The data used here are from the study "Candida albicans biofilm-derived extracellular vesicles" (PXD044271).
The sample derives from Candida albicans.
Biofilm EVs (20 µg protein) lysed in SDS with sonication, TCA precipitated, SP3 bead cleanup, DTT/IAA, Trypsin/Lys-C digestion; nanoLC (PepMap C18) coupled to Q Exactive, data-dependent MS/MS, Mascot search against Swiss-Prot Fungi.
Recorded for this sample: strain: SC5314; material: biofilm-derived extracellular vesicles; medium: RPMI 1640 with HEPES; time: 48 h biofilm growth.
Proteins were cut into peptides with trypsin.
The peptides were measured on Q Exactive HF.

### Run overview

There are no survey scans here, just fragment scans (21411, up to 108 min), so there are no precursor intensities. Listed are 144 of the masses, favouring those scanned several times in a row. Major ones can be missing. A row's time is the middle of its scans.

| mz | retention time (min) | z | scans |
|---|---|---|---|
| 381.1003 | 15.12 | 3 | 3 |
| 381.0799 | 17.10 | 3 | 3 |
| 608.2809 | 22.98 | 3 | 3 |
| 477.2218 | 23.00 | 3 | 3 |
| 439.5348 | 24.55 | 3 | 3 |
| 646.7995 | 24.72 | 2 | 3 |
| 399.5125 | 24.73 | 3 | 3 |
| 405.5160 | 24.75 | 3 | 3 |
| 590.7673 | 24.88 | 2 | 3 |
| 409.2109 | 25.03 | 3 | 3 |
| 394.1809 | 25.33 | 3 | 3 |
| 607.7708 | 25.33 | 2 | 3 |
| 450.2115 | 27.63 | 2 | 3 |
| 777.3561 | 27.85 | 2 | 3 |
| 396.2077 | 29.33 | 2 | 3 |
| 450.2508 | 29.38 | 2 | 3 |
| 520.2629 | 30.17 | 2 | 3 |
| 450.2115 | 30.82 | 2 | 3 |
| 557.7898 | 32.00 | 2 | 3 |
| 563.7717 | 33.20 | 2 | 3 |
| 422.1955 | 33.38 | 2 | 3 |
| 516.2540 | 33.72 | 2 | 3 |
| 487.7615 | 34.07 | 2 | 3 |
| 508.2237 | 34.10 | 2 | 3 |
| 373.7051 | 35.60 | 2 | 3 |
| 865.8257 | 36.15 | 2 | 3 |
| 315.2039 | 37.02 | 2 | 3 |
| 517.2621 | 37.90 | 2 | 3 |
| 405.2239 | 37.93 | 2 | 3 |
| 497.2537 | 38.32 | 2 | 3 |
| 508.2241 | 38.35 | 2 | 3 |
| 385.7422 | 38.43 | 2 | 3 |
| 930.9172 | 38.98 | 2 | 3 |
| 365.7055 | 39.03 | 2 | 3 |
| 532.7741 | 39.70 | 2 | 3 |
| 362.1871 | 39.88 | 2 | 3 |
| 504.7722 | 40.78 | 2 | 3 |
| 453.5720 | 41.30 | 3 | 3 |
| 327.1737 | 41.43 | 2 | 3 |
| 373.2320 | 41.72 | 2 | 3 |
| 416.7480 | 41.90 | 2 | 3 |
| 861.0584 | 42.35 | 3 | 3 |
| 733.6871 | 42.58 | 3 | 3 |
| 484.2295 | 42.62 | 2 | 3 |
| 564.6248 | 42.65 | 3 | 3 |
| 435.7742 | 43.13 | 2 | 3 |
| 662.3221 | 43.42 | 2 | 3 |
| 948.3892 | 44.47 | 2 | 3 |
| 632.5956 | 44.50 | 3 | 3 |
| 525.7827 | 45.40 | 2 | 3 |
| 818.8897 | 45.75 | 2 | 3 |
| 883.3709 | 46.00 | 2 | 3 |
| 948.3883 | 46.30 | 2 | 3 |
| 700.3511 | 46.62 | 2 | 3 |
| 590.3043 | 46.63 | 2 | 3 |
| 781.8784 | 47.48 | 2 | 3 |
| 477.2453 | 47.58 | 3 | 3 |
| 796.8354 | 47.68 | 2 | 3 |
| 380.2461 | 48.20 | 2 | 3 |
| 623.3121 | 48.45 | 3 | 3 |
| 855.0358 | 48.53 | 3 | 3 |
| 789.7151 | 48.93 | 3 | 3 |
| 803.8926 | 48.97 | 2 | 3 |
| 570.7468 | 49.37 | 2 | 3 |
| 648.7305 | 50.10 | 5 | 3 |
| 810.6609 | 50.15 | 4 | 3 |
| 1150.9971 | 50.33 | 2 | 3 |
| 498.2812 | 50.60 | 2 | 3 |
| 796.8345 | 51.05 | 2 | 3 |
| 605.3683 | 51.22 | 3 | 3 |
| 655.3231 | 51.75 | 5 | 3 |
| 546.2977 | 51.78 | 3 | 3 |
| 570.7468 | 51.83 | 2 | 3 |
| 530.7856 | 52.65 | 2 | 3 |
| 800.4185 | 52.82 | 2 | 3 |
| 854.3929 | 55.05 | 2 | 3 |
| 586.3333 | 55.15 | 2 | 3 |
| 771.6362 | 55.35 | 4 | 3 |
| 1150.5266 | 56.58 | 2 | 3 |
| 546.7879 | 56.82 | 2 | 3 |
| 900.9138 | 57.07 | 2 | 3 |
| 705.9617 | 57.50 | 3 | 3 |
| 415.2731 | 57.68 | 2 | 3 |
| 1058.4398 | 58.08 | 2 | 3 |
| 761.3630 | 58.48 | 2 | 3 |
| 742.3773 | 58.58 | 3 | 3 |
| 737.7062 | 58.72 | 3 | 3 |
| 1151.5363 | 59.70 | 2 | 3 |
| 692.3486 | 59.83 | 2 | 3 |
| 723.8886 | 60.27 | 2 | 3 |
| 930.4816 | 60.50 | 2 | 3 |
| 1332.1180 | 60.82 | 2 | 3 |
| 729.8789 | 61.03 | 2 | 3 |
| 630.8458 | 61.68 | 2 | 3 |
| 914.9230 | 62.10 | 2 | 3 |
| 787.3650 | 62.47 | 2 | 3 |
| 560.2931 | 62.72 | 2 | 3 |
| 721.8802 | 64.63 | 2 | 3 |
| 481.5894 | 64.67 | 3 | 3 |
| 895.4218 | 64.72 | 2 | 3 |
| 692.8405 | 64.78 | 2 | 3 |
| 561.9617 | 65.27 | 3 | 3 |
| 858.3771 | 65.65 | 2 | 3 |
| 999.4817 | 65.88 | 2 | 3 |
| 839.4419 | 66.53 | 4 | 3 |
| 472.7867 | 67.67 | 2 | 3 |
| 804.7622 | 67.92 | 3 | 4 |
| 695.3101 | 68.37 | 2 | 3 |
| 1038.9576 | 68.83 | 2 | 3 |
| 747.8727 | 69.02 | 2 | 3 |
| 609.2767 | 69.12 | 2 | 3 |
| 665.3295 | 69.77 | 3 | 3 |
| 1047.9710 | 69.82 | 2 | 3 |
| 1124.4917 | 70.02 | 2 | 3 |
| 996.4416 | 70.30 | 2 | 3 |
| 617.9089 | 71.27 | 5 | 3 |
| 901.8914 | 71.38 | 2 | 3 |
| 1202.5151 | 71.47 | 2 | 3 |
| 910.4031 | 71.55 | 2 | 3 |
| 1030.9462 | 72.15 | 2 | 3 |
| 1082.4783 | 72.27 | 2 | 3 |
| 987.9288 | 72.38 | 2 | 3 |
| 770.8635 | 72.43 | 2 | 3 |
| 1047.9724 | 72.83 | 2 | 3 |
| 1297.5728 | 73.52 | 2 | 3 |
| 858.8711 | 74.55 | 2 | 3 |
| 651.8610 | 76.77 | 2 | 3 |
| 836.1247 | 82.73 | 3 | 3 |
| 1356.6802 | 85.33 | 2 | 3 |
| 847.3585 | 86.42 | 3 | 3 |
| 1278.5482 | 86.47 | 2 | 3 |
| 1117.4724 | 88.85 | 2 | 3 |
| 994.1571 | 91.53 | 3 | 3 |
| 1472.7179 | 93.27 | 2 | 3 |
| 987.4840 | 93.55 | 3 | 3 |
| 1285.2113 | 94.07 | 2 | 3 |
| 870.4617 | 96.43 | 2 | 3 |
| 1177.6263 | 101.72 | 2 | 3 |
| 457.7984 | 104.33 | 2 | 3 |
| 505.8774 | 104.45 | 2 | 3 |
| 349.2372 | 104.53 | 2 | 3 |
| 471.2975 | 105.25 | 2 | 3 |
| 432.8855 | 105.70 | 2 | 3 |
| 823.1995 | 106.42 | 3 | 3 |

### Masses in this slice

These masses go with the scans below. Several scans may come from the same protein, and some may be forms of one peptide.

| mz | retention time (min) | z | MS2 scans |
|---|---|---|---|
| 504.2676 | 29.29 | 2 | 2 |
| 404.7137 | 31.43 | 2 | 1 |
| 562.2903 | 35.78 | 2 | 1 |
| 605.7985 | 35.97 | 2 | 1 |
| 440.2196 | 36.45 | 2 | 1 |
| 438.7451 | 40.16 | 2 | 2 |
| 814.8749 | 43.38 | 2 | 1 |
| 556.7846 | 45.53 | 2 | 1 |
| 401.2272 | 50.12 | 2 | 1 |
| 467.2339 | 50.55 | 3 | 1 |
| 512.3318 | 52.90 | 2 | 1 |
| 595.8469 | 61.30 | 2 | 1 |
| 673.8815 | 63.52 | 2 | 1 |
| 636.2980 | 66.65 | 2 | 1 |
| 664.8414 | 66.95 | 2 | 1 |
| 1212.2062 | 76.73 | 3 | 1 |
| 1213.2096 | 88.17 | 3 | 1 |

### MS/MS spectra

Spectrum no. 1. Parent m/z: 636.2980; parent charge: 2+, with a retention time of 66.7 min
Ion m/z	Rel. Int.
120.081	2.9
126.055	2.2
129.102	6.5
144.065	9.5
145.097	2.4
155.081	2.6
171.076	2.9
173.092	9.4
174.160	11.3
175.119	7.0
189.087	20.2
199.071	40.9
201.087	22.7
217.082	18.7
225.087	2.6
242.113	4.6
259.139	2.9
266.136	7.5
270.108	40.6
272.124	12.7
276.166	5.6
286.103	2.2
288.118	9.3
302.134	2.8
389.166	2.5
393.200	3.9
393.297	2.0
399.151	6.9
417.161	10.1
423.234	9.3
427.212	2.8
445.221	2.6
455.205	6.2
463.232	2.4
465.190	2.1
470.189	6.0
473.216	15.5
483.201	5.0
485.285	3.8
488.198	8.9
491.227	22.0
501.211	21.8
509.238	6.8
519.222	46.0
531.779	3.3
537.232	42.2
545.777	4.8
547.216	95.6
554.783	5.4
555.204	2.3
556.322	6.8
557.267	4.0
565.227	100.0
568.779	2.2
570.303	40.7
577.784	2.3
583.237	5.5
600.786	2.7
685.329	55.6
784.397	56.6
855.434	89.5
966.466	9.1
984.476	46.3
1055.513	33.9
Best hit: DTAEAVDFFTR
Chance of being right: 99%
Peak identities: imm F = 120.081, int. TA-CO = 145.097, int. TA-H2O = 155.081, int. TA = 173.092, y1 = 175.119, a2 = 189.087, b2-H2O = 199.071, int. AE = 201.087, b2 = 217.082, y2-NH3 = 259.139, b3-H2O = 270.108, int. AEA = 272.124, y2 = 276.166, b3 = 288.118, int. TAE = 302.134, a4 = 389.166, b4-H2O = 399.151, b4 = 417.161, y3 = 423.234, b5-H2O = 470.189, b5 = 488.198, int. VDFF = 509.238, y4 = 570.303, y5 = 685.329, y6 = 784.397, y7 = 855.434, y8-H2O = 966.466, y8 = 984.476, y9 = 1055.513

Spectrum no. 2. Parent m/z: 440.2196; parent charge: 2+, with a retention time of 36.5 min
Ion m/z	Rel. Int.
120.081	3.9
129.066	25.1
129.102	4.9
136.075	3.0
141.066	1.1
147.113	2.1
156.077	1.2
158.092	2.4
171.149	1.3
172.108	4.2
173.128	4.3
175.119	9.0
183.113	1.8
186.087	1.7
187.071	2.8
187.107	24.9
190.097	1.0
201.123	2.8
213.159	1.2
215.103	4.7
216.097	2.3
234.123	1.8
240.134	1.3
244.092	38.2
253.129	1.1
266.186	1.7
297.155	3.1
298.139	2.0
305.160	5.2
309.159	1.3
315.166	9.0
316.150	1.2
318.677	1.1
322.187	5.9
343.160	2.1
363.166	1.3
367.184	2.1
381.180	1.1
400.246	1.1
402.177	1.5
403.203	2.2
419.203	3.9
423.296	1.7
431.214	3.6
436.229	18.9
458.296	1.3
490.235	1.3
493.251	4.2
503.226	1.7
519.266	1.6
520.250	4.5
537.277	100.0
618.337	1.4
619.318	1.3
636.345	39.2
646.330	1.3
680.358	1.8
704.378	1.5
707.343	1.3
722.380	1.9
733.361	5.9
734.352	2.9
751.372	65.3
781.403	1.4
Best hit: GADVTNFR
Chance of being right: 99%
Peak identities: imm F = 120.081, b2 = 129.066, y1-NH3 = 158.092, int. VT-CO = 173.128, y1 = 175.119, int. VT-H2O = 183.113, int. AD = 187.071, int. DV-CO = 187.107, int. VT = 201.123, int. DV = 215.103, a3 = 216.097, b3 = 244.092, int. DVT-H2O = 298.139, y2-NH3 = 305.160, a4 = 315.166, int. DVT = 316.150, y5^2+ = 318.677, y2 = 322.187, b4 = 343.160, int. TNF = 363.166, y6-H2O^2+ = 367.184, y3-NH3 = 419.203, parent-H2O^2+ = 431.214, y3 = 436.229, y4-H2O = 519.266, y4-NH3 = 520.250, y4 = 537.277, y5-H2O = 618.337, y5-NH3 = 619.318, y5 = 636.345, y6-H2O = 733.361, y6-NH3 = 734.352, y6 = 751.372

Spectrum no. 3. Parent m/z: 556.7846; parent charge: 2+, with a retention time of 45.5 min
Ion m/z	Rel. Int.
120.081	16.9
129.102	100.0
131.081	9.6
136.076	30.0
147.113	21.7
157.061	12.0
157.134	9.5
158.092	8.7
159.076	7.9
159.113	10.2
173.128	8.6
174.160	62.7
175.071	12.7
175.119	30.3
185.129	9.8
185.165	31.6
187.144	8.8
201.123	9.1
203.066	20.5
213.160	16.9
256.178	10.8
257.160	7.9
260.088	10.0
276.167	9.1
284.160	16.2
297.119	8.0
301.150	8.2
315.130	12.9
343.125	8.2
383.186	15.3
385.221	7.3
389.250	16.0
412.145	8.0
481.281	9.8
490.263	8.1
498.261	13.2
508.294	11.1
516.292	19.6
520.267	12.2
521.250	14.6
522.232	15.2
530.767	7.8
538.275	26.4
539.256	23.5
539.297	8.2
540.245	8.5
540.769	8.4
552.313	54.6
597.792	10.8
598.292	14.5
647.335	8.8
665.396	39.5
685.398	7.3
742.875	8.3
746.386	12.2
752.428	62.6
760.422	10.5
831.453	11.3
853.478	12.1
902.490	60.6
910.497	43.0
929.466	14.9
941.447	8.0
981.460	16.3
Best hit: SDGTSLYLTR
Chance of being right: 99%
Peak identities: imm Y = 136.076, y1-NH3 = 158.092, a2 = 175.071, y1 = 175.119, b2 = 203.066, b3 = 260.088, y2 = 276.167, b4-H2O = 343.125, y3 = 389.250, y4 = 552.313, y5 = 665.396, y6 = 752.428, y7 = 853.478, y8 = 910.497

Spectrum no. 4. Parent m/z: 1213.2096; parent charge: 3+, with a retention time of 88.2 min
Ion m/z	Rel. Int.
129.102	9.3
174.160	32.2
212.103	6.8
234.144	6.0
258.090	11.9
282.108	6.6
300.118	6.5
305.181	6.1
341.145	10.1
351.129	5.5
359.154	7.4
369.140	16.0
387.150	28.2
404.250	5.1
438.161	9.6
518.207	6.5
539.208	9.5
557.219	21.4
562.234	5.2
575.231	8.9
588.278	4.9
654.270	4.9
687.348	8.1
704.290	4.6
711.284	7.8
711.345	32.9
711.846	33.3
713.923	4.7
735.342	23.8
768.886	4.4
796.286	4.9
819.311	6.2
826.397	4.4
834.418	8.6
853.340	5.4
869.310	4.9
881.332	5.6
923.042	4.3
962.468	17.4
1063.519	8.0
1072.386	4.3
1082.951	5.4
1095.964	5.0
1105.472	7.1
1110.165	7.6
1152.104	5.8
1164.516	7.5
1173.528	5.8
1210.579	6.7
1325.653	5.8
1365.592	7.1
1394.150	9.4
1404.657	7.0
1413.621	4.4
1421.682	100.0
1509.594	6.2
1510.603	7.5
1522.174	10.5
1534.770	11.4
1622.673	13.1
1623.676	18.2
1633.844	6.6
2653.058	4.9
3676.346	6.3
Best hit: QSTSSTPC(+57.02)PYWDTGC(+57.02)LC(+57.02)VIPNFTGAVGNC(+57.02)VASK with an M+3 precursor
Chance of being right: 80%
Alternatives: Q(+0.98)STSSTPC(+57.02)PYWDTGC(+57.02)LC(+57.02)VIPNFTGAVGNC(+57.02)VASK with an M+2 precursor [5%]
Peak identities, assuming the first: y1-H2O = 129.102, int. PN = 212.103, y2 = 234.144, int. PC(+57.02) = 258.090, b3-NH3 = 300.118, y3 = 305.181, b4-NH3 = 387.150, y4 = 404.250, int. PC(+57.02)PY = 518.207, b6-NH3 = 575.231, int. PNFTGA = 588.278, y14^2+ = 711.345, y14^2+ M+1 = 711.846, y7 = 735.342, int. PC(+57.02)PYWD = 819.311, y8 = 834.418, y10 = 962.468, y11 = 1063.519, y12 = 1210.579, y14-NH3 = 1404.657, y14 = 1421.682, y27^2+ = 1522.174, y15 = 1534.770, y16 = 1633.844

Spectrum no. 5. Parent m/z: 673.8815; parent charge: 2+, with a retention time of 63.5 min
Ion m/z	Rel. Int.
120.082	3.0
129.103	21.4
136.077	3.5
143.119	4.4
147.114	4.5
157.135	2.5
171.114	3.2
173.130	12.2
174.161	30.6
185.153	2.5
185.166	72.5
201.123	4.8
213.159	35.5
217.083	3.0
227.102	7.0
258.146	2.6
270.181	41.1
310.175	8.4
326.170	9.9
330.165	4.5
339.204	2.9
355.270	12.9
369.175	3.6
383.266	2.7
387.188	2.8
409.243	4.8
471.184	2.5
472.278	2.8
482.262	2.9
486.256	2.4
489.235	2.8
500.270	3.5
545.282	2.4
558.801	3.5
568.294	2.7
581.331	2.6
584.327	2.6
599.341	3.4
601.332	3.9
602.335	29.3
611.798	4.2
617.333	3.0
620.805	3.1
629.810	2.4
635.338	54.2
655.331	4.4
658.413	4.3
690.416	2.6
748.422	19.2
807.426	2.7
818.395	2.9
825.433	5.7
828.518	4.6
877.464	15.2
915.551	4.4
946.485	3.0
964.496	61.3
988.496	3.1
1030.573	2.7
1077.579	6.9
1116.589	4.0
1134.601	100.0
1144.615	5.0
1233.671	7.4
Best hit: IVGLSELPEVYK
Chance of being right: 99%
Peak identities: y1-H2O = 129.103, imm Y = 136.077, int. GL-CO = 143.119, y1 = 147.114, int. GL = 171.114, int. LS-CO = 173.130, a2 = 185.166, int. LS = 201.123, b2 = 213.159, int. SE = 217.083, int. PE = 227.102, int. GLS = 258.146, b3 = 270.181, y2 = 310.175, int. PEV = 326.170, int. LSE = 330.165, a4 = 355.270, b4 = 383.266, int. GLSE = 387.188, y3 = 409.243, int. PEVY = 489.235, y10-H2O^2+ = 558.801, b6-H2O = 581.331, b6 = 599.341, y11^2+ = 617.333, y5 = 635.338, y6 = 748.422, y7 = 877.464, y8-H2O = 946.485, y8 = 964.496, y9 = 1077.579, y10-H2O = 1116.589, y10 = 1134.601, y11 = 1233.671

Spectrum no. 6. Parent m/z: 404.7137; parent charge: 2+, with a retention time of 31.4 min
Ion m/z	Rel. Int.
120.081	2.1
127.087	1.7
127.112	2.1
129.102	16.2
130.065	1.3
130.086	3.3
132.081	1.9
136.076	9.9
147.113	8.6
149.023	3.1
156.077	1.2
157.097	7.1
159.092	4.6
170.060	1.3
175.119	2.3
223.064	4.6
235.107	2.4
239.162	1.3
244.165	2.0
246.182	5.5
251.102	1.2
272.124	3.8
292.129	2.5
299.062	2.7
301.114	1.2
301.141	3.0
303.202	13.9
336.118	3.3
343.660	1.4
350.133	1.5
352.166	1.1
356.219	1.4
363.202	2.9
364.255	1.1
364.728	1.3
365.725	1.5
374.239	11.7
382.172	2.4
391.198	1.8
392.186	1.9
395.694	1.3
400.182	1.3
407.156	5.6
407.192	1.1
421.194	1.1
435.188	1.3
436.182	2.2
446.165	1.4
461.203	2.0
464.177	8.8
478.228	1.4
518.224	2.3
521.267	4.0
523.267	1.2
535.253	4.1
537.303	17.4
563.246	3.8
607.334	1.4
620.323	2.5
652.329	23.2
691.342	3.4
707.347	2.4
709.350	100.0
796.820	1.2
Best hit: VGDYAGVK
Chance of being right: 99%
Peak identities: a2 = 129.102, y1-NH3 = 130.086, imm Y = 136.076, y1 = 147.113, b2 = 157.097, int. YA = 235.107, y2 = 246.182, b3 = 272.124, int. YAG = 292.129, y3 = 303.202, int. GDY = 336.118, int. DYA = 350.133, y4 = 374.239, int. YAGV = 391.198, int. GDYA = 407.156, a4 = 407.192, b4 = 435.188, a6 = 535.253, y5 = 537.303, b6 = 563.246, y6 = 652.329, y7-H2O = 691.342, y7 = 709.350

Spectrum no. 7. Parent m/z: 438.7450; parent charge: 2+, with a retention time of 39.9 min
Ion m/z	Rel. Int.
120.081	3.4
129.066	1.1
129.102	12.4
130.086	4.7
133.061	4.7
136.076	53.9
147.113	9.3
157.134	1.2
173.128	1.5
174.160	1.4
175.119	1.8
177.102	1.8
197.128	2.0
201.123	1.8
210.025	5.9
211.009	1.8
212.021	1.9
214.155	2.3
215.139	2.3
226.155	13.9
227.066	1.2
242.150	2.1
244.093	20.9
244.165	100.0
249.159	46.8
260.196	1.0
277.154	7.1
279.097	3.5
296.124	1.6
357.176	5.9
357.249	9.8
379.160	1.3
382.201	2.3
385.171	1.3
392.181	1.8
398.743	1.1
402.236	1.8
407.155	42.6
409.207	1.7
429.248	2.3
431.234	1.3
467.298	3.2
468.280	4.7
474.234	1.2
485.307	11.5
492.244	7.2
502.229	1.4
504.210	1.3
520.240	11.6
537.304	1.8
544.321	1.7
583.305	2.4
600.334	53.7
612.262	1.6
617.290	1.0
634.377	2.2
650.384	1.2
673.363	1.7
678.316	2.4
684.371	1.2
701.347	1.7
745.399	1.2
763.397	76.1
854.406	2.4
Best hit: IYDQIPK
Chance of being right: 99%
Peak identities: y1-H2O = 129.102, y1-NH3 = 130.086, imm Y = 136.076, y1 = 147.113, int. QI-CO = 214.155, y2-H2O = 226.155, int. QI = 242.150, int. DQ = 244.093, y2 = 244.165, a2 = 249.159, b2 = 277.154, int. YD = 279.097, int. DQI = 357.176, y3 = 357.249, y6^2+ = 382.201, b3 = 392.181, int. YDQ = 407.155, y4-H2O = 467.298, y4-NH3 = 468.280, y4 = 485.307, a4 = 492.244, b4-H2O = 502.229, b4 = 520.240, y5-NH3 = 583.305, y5 = 600.334, y6 = 763.397

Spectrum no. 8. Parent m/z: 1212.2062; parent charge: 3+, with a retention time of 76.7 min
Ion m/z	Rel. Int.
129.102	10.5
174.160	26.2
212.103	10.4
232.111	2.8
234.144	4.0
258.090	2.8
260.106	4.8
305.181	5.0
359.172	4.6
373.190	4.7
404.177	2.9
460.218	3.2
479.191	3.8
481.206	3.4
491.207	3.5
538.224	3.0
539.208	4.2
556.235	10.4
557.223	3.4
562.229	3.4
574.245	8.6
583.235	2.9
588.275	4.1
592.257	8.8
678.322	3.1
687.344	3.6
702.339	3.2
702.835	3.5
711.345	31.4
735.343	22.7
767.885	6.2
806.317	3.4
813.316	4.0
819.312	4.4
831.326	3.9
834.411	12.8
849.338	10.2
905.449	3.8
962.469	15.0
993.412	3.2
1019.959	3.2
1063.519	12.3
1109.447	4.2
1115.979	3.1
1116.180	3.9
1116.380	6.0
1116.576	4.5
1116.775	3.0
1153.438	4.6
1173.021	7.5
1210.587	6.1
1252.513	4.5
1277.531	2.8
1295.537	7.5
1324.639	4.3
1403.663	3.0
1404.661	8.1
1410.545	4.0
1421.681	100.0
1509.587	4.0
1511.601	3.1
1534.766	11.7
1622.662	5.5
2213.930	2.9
Best hit: QSTSSTPC(+57.02)PYWDTGC(+57.02)LC(+57.02)VIPNFTGAVGNC(+57.02)VASK
Chance of being right: 99%
Peak identities: y1-H2O = 129.102, int. PN = 212.103, int. C(+57.02)V-CO = 232.111, y2 = 234.144, int. PC(+57.02) = 258.090, int. C(+57.02)V = 260.106, y3 = 305.181, y7-H2O^2+ = 359.172, int. LC(+57.02)V = 373.190, b4 = 404.177, int. PNFT = 460.218, b5 = 491.207, int. PYWD = 562.229, b6-H2O = 574.245, int. PNFTGA = 588.275, b6 = 592.257, y6 = 678.322, y14-H2O^2+ = 702.339, y14-NH3^2+ = 702.835, y14^2+ = 711.345, y7 = 735.343, y15^2+ = 767.885, int. PC(+57.02)PYWD = 819.312, b8-H2O = 831.326, y8 = 834.411, b8 = 849.338, y9 = 905.449, y10 = 962.469, y11 = 1063.519, b10 = 1109.447, y12 = 1210.587, b11-H2O = 1277.531, b11 = 1295.537, y13 = 1324.639, y14-H2O = 1403.663, y14-NH3 = 1404.661, y14 = 1421.681, b13 = 1511.601, y15 = 1534.766, b19 = 2213.930

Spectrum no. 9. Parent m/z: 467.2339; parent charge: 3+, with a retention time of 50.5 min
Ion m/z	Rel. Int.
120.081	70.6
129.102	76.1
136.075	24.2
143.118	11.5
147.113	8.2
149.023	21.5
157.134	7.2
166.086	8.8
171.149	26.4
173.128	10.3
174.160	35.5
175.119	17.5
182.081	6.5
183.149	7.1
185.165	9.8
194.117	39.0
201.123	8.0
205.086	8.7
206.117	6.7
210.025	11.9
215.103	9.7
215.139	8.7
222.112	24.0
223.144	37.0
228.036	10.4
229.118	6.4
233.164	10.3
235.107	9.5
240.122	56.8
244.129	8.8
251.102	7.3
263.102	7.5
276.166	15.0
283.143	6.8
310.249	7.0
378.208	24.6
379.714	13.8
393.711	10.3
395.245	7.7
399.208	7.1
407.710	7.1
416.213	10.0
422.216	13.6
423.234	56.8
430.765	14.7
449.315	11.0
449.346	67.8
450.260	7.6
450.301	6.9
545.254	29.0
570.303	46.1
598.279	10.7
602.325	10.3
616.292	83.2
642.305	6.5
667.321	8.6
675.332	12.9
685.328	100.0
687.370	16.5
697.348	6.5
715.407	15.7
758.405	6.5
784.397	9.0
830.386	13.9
Against scan 1, the neutral mass is about 128.10 Da heavier. Shared peaks include that scan's y1, y2, y3, y4, y5 and y6. Shifted by that mass: scan 1's b3 to 416.213 (b4 here), b4 to 545.254 (b5 here), b5 to 616.292 (b6 here).
Best hit: KDTAEAVDFFTR
Chance of being right: 99%
Peak identities: imm F = 120.081, y1 = 175.119, b2 = 244.129, y2 = 276.166, b4 = 416.213, y3 = 423.234, b5 = 545.254, y4 = 570.303, b6-H2O = 598.279, b6 = 616.292, y5-H2O = 667.321, y5 = 685.328, b7-H2O = 697.348, y6 = 784.397, b8 = 830.386

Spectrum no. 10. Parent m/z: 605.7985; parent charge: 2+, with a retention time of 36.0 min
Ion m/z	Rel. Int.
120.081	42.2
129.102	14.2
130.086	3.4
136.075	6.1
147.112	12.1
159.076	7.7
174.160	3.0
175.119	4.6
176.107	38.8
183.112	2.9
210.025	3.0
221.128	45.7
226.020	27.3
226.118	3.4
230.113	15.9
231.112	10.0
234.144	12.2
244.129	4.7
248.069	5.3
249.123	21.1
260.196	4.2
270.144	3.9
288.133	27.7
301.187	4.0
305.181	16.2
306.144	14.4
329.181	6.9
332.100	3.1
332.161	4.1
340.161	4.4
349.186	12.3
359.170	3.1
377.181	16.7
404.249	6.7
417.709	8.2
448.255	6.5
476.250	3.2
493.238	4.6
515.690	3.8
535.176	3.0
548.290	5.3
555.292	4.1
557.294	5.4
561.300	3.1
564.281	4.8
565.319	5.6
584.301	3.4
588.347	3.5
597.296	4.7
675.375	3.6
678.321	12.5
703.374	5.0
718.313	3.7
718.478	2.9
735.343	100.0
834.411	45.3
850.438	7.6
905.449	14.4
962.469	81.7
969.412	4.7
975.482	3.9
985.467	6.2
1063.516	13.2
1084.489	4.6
Against scan 8, this peptide measures about 2424.01 Da lighter. Recurring here: that scan's y2, y3, y6, y7, y8, y9, y10 and y11.
Best hit: FTGAVGNC(+57.02)VASK
Chance of being right: 99%
Peak identities: imm F = 120.081, y1-H2O = 129.102, y1-NH3 = 130.086, y1 = 147.112, int. TG = 159.076, a2 = 221.128, int. TGA = 230.113, b2-H2O = 231.112, y2 = 234.144, b2 = 249.123, b3-H2O = 288.133, y3 = 305.181, b3 = 306.144, int. TGAV = 329.181, int. GNC(+57.02) = 332.100, a4 = 349.186, b4-H2O = 359.170, b4 = 377.181, y4 = 404.249, y8^2+ = 417.709, a5 = 448.255, b5 = 476.250, y5 = 564.281, y6 = 678.321, y7-NH3 = 718.313, y7 = 735.343, y8 = 834.411, y9 = 905.449, y10 = 962.469, y11 = 1063.516

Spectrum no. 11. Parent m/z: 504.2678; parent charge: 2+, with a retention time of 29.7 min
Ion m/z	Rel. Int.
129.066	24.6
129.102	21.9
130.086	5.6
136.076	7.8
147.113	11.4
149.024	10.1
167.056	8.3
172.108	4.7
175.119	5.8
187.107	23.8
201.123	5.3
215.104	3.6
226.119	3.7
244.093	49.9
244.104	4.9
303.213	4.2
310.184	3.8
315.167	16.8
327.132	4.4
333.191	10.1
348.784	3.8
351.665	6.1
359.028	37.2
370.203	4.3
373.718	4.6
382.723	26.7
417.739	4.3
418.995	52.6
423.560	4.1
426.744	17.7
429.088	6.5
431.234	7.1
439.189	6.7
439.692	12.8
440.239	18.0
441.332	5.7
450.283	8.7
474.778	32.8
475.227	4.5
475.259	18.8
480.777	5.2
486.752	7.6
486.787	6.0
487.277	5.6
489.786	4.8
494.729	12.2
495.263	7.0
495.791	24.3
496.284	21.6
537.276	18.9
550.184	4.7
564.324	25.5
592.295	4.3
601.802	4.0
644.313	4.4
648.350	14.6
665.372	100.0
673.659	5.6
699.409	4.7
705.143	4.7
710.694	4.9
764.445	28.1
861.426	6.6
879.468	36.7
Compared with scan 2, this peptide measures about 128.10 Da heavier. Recurring here: that scan's b2 and b3. Moved by the same mass: that scan's y1 to 303.213 (y2 here), y2 to 450.283 (y3 here), y3 to 564.324 (y4 here), y4 to 665.372 (y5 here), y5 to 764.445 (y6 here).
Best hit: GADVTNFRK
Chance of being right: 99%
Peak identities: b2 = 129.066, y1-H2O = 129.102, y1-NH3 = 130.086, y1 = 147.113, int. DV-CO = 187.107, int. VT = 201.123, int. DV = 215.104, b3 = 244.093, y2 = 303.213, int. VTN = 315.167, y5^2+ = 333.191, y6-H2O^2+ = 373.718, y6^2+ = 382.723, y7-H2O^2+ = 431.234, y7^2+ = 440.239, y3 = 450.283, parent-H2O^2+ = 495.263, y4 = 564.324, y5-NH3 = 648.350, y5 = 665.372, y6 = 764.445, b8 = 861.426, y7 = 879.468

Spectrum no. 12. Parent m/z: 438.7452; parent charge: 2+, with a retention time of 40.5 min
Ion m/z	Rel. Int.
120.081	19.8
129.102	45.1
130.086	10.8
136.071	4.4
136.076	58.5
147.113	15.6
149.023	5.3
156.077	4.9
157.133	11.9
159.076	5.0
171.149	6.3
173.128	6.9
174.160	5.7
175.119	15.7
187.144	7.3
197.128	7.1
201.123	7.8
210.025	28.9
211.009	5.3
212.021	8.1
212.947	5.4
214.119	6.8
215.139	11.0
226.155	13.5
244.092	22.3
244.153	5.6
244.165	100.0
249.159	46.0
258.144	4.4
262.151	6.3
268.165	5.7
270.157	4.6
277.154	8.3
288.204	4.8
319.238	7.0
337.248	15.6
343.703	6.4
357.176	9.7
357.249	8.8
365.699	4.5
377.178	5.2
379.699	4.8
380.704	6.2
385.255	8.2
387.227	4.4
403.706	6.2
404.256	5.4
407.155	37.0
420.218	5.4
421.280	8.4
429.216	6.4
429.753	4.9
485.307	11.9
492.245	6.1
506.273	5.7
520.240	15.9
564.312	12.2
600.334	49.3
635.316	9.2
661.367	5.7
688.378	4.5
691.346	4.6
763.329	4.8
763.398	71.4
The same precursor as scan 7. Recurring here: that scan's b2, b4, y1, y2, y3, y4, y5 and y6.
Best hit: IYDQIPK
Chance of being right: 99%
Peak identities: y1-H2O = 129.102, y1-NH3 = 130.086, imm Y = 136.076, y1 = 147.113, y2-H2O = 226.155, int. DQ = 244.092, y2 = 244.165, a2 = 249.159, b2 = 277.154, int. DQI = 357.176, y3 = 357.249, int. YDQ = 407.155, y4 = 485.307, a4 = 492.245, b4 = 520.240, y5 = 600.334, y6 = 763.398

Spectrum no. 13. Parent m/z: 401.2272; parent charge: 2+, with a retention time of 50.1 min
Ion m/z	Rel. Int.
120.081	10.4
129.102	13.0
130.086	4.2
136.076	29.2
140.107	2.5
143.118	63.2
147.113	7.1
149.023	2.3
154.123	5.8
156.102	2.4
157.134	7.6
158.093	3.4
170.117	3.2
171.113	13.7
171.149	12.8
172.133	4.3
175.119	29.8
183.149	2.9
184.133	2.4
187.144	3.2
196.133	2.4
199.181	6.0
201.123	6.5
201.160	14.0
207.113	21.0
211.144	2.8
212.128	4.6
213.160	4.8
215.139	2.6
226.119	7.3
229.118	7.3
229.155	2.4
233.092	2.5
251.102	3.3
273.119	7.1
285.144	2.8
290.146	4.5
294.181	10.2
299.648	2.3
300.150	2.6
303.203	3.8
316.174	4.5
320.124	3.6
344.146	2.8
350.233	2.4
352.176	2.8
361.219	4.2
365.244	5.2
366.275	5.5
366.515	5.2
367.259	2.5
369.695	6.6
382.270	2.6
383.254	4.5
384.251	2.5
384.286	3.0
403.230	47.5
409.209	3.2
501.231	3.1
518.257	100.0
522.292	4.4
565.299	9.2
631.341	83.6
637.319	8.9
Best hit: GLIDIDR
Chance of being right: 90%
Peak identities: a2 = 143.118, y1-NH3 = 158.093, b2 = 171.113, y1 = 175.119, int. ID-CO = 201.123, int. ID = 229.118, y2-NH3 = 273.119, y2 = 290.146, y5^2+ = 316.174, int. DID = 344.146, y3 = 403.230, y4-NH3 = 501.231, y4 = 518.257, y5 = 631.341

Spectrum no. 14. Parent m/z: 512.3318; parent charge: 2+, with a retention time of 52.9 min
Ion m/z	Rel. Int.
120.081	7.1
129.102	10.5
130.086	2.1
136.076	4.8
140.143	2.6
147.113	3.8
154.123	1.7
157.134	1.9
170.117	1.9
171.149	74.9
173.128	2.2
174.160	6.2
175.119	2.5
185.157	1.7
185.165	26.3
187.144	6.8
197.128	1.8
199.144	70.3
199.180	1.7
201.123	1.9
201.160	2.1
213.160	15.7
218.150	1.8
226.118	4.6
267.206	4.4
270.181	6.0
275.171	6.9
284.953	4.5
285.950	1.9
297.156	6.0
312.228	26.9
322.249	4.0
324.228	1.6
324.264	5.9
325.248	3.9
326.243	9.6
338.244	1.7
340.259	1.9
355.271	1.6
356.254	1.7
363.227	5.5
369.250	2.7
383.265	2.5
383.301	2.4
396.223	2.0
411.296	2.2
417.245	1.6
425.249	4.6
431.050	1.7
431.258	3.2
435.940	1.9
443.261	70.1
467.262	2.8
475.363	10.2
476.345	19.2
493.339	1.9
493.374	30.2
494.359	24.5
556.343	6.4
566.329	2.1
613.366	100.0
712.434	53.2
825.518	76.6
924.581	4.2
Best hit: VVLVGLPAGAK
Chance of being right: 99%
Peak identities: y1-H2O = 129.102, y1-NH3 = 130.086, y1 = 147.113, a2 = 171.149, int. VL-CO = 185.165, b2 = 199.144, y2-NH3 = 201.123, int. VL = 213.160, y2 = 218.150, int. PAG = 226.118, int. LVG = 270.181, y3 = 275.171, int. PAGA = 297.156, b3 = 312.228, int. VLVG = 369.250, int. LVGL = 383.265, a4 = 383.301, b4 = 411.296, y5 = 443.261, y6 = 556.343, y7 = 613.366, y8 = 712.434, y9 = 825.518, y10 = 924.581

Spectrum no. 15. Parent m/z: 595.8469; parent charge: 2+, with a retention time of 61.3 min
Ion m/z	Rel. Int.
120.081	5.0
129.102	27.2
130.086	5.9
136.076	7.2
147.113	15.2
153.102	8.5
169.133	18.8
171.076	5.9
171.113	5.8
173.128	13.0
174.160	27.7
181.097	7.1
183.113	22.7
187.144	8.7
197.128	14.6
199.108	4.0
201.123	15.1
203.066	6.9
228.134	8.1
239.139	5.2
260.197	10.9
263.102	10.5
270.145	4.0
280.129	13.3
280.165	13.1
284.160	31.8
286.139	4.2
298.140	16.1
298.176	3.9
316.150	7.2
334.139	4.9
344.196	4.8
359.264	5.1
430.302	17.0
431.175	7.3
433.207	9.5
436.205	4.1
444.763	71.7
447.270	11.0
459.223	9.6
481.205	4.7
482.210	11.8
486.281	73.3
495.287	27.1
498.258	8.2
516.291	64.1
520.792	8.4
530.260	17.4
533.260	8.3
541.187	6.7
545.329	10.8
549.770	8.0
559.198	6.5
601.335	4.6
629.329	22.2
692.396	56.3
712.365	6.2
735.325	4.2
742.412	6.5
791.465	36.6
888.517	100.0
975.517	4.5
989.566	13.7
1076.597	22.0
Best hit: ISTPVFDAVIK with an M+1 precursor
Chance of being right: 99%
Peak identities: imm F = 120.081, y1-H2O = 129.102, y1-NH3 = 130.086, y1 = 147.113, int. PV-CO = 169.133, int. AV = 171.113, a2 = 173.128, int. TP-H2O = 181.097, b2-H2O = 183.113, int. PV = 197.128, int. TP = 199.108, b2 = 201.123, y2 = 260.197, int. FD = 263.102, int. TPV-H2O = 280.165, b3-H2O = 284.160, int. STP = 286.139, int. TPV = 298.176, int. FDA = 334.139, int. PVF = 344.196, y3 = 359.264, y4 = 430.302, int. VFDA = 433.207, y8^2+ = 444.763, int. PVFD = 459.223, y9-H2O^2+ = 486.281, y9^2+ = 495.287, int. PVFDA = 530.260, y5 = 545.329, int. PVFDAV = 629.329, y6 = 692.396, y7 = 791.465, y8 = 888.517, y9 = 989.566, y10 = 1076.597

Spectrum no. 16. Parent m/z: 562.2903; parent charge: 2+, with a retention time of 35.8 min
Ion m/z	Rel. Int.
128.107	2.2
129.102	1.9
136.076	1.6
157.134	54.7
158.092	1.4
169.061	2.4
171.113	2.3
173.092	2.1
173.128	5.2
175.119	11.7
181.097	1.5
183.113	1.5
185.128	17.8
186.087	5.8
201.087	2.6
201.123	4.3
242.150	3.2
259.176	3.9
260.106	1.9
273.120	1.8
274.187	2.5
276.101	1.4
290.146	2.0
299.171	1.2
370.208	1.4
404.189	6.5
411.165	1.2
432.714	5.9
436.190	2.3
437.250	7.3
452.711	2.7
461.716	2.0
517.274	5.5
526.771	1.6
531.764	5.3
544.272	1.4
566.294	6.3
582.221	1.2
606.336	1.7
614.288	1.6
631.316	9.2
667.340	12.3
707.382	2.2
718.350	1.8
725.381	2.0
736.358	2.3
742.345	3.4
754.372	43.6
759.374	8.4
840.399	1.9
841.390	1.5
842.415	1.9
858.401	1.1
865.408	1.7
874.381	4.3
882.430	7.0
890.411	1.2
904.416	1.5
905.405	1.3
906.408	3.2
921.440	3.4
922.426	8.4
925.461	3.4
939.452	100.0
Best hit: AIGQSTEYVR
Chance of being right: 99%
Peak identities: imm Y = 136.076, a2 = 157.134, y1-NH3 = 158.092, int. IG = 171.113, y1 = 175.119, b2 = 185.128, int. GQ = 186.087, b3 = 242.150, int. GQS = 273.120, y2 = 274.187, int. IGQ = 299.171, b4 = 370.208, y7-H2O^2+ = 432.714, y3 = 437.250, y8-NH3^2+ = 461.716, y9^2+ = 526.771, y4 = 566.294, y5 = 667.340, y6-H2O = 736.358, y6 = 754.372, y7-NH3 = 865.408, y7 = 882.430, y8-H2O = 921.440, y8-NH3 = 922.426, y8 = 939.452

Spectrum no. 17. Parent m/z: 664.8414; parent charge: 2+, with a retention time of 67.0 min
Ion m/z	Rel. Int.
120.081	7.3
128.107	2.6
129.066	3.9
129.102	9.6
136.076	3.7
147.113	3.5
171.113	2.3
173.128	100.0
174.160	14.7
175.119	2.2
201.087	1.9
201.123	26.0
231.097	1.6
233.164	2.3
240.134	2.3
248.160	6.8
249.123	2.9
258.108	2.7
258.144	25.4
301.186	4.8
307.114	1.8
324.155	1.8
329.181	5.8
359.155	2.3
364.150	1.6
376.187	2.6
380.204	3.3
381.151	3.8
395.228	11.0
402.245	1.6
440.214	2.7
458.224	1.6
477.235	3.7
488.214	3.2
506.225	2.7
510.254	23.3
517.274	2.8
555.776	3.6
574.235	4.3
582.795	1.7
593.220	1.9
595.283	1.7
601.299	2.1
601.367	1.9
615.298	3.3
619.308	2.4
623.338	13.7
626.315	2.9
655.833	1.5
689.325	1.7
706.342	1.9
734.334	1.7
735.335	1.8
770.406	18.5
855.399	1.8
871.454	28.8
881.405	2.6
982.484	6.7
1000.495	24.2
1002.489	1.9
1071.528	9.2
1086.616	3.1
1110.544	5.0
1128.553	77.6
Best hit: SLGAETFIDFTK
Chance of being right: 99%
Peak identities: imm F = 120.081, int. GA = 129.066, y1-H2O = 129.102, y1 = 147.113, int. LG = 171.113, a2 = 173.128, int. AE = 201.087, b2 = 201.123, int. ET = 231.097, b3-H2O = 240.134, y2 = 248.160, int. TF = 249.123, int. GAE = 258.108, b3 = 258.144, a4 = 301.186, b4 = 329.181, int. GAET = 359.155, int. DFT = 364.150, int. FID = 376.187, y3 = 395.228, b5-H2O = 440.214, b5 = 458.224, int. TFID = 477.235, y4 = 510.254, y10-H2O^2+ = 555.776, y5 = 623.338, parent-H2O^2+ = 655.833, b7 = 706.342, y6 = 770.406, y7 = 871.454, y8-H2O = 982.484, y8 = 1000.495, y9 = 1071.528, y10-H2O = 1110.544, y10 = 1128.553

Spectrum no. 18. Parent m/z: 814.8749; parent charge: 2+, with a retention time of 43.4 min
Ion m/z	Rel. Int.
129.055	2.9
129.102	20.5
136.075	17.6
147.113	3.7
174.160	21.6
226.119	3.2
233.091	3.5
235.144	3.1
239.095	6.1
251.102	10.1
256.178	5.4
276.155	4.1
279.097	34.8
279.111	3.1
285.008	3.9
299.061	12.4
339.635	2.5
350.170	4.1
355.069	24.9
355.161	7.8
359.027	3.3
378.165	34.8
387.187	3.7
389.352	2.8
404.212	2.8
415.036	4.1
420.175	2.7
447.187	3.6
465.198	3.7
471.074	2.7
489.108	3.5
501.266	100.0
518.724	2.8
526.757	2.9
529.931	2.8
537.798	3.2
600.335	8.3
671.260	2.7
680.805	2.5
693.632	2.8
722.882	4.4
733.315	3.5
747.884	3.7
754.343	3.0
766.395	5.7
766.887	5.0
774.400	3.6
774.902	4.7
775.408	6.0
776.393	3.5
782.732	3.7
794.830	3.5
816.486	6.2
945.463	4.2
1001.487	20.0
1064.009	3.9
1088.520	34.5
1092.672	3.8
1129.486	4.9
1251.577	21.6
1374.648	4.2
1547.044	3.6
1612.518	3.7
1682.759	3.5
Best hit: YDVYSGESQVPQEK
Chance of being right: 99%
Peak identities: y1-H2O = 129.102, imm Y = 136.075, y1 = 147.113, int. PQ = 226.119, a2 = 251.102, y2 = 276.155, b2 = 279.097, a3 = 350.170, int. PQE = 355.161, b3 = 378.165, y3-NH3 = 387.187, y3 = 404.212, int. DVYS = 465.198, y4 = 501.266, y5 = 600.335, y9 = 1001.487, y10 = 1088.520, y11 = 1251.577

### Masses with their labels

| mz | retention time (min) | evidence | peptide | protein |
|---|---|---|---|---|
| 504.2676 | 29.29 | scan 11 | GADVTNFRK | CSA2 |
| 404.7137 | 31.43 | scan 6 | VGDYAGVK | ADH2 |
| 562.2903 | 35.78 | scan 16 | AIGQSTEYVR | ADH2 |
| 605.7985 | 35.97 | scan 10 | FTGAVGNC(+57.02)VASK | CSA2 |
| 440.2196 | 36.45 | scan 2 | GADVTNFR | CSA2 |
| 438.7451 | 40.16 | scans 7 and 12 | IYDQIPK | CSA2 |
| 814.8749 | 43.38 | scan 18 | YDVYSGESQVPQEK | arginine--tRNA ligase (A0A1D8PCI5) |
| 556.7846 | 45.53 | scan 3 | SDGTSLYLTR | arginine--tRNA ligase (A0A1D8PCI5) |
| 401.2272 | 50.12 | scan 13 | GLIDIDR | arginine--tRNA ligase (A0A1D8PCI5) |
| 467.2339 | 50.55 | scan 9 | KDTAEAVDFFTR | ADH2 |
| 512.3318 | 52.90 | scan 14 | VVLVGLPAGAK | ADH2 |
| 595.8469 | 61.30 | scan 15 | ISTPVFDAVIK with an M+1 precursor | ADH2 |
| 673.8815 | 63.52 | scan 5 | IVGLSELPEVYK | ADH2 |
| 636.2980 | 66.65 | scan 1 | DTAEAVDFFTR | ADH2 |
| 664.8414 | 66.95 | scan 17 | SLGAETFIDFTK | ADH2 |
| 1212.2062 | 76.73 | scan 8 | QSTSSTPC(+57.02)PYWDTGC(+57.02)LC(+57.02)VIPNFTGAVGNC(+57.02)VASK | CSA2 |
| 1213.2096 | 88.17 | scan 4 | QSTSSTPC(+57.02)PYWDTGC(+57.02)LC(+57.02)VIPNFTGAVGNC(+57.02)VASK with an M+3 precursor (uncertain) | CSA2 |

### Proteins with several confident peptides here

- Scans 1, 5, 6, 9, 14, 15, 16 and 17: 8 peptides of Alcohol dehydrogenase 2 (ADH2, O94038). These scans cover residues 85-92, 213-224, 252-261, 266-287, 300-311 and 320-331 of its 348 residues.
- Scans 2, 4, 7, 8, 10, 11 and 12: 5 peptides of Secreted hemophore CSA2 (CSA2, Q5A0X8). These scans cover residues 55-61, 69-101 and 104-112 of its 147 residues.
- Scans 3, 13 and 18: 3 peptides of arginine--tRNA ligase (CAALFM_C101530CA, A0A1D8PCI5). These scans cover residues 304-317, 329-335 and 357-366 of its 622 residues.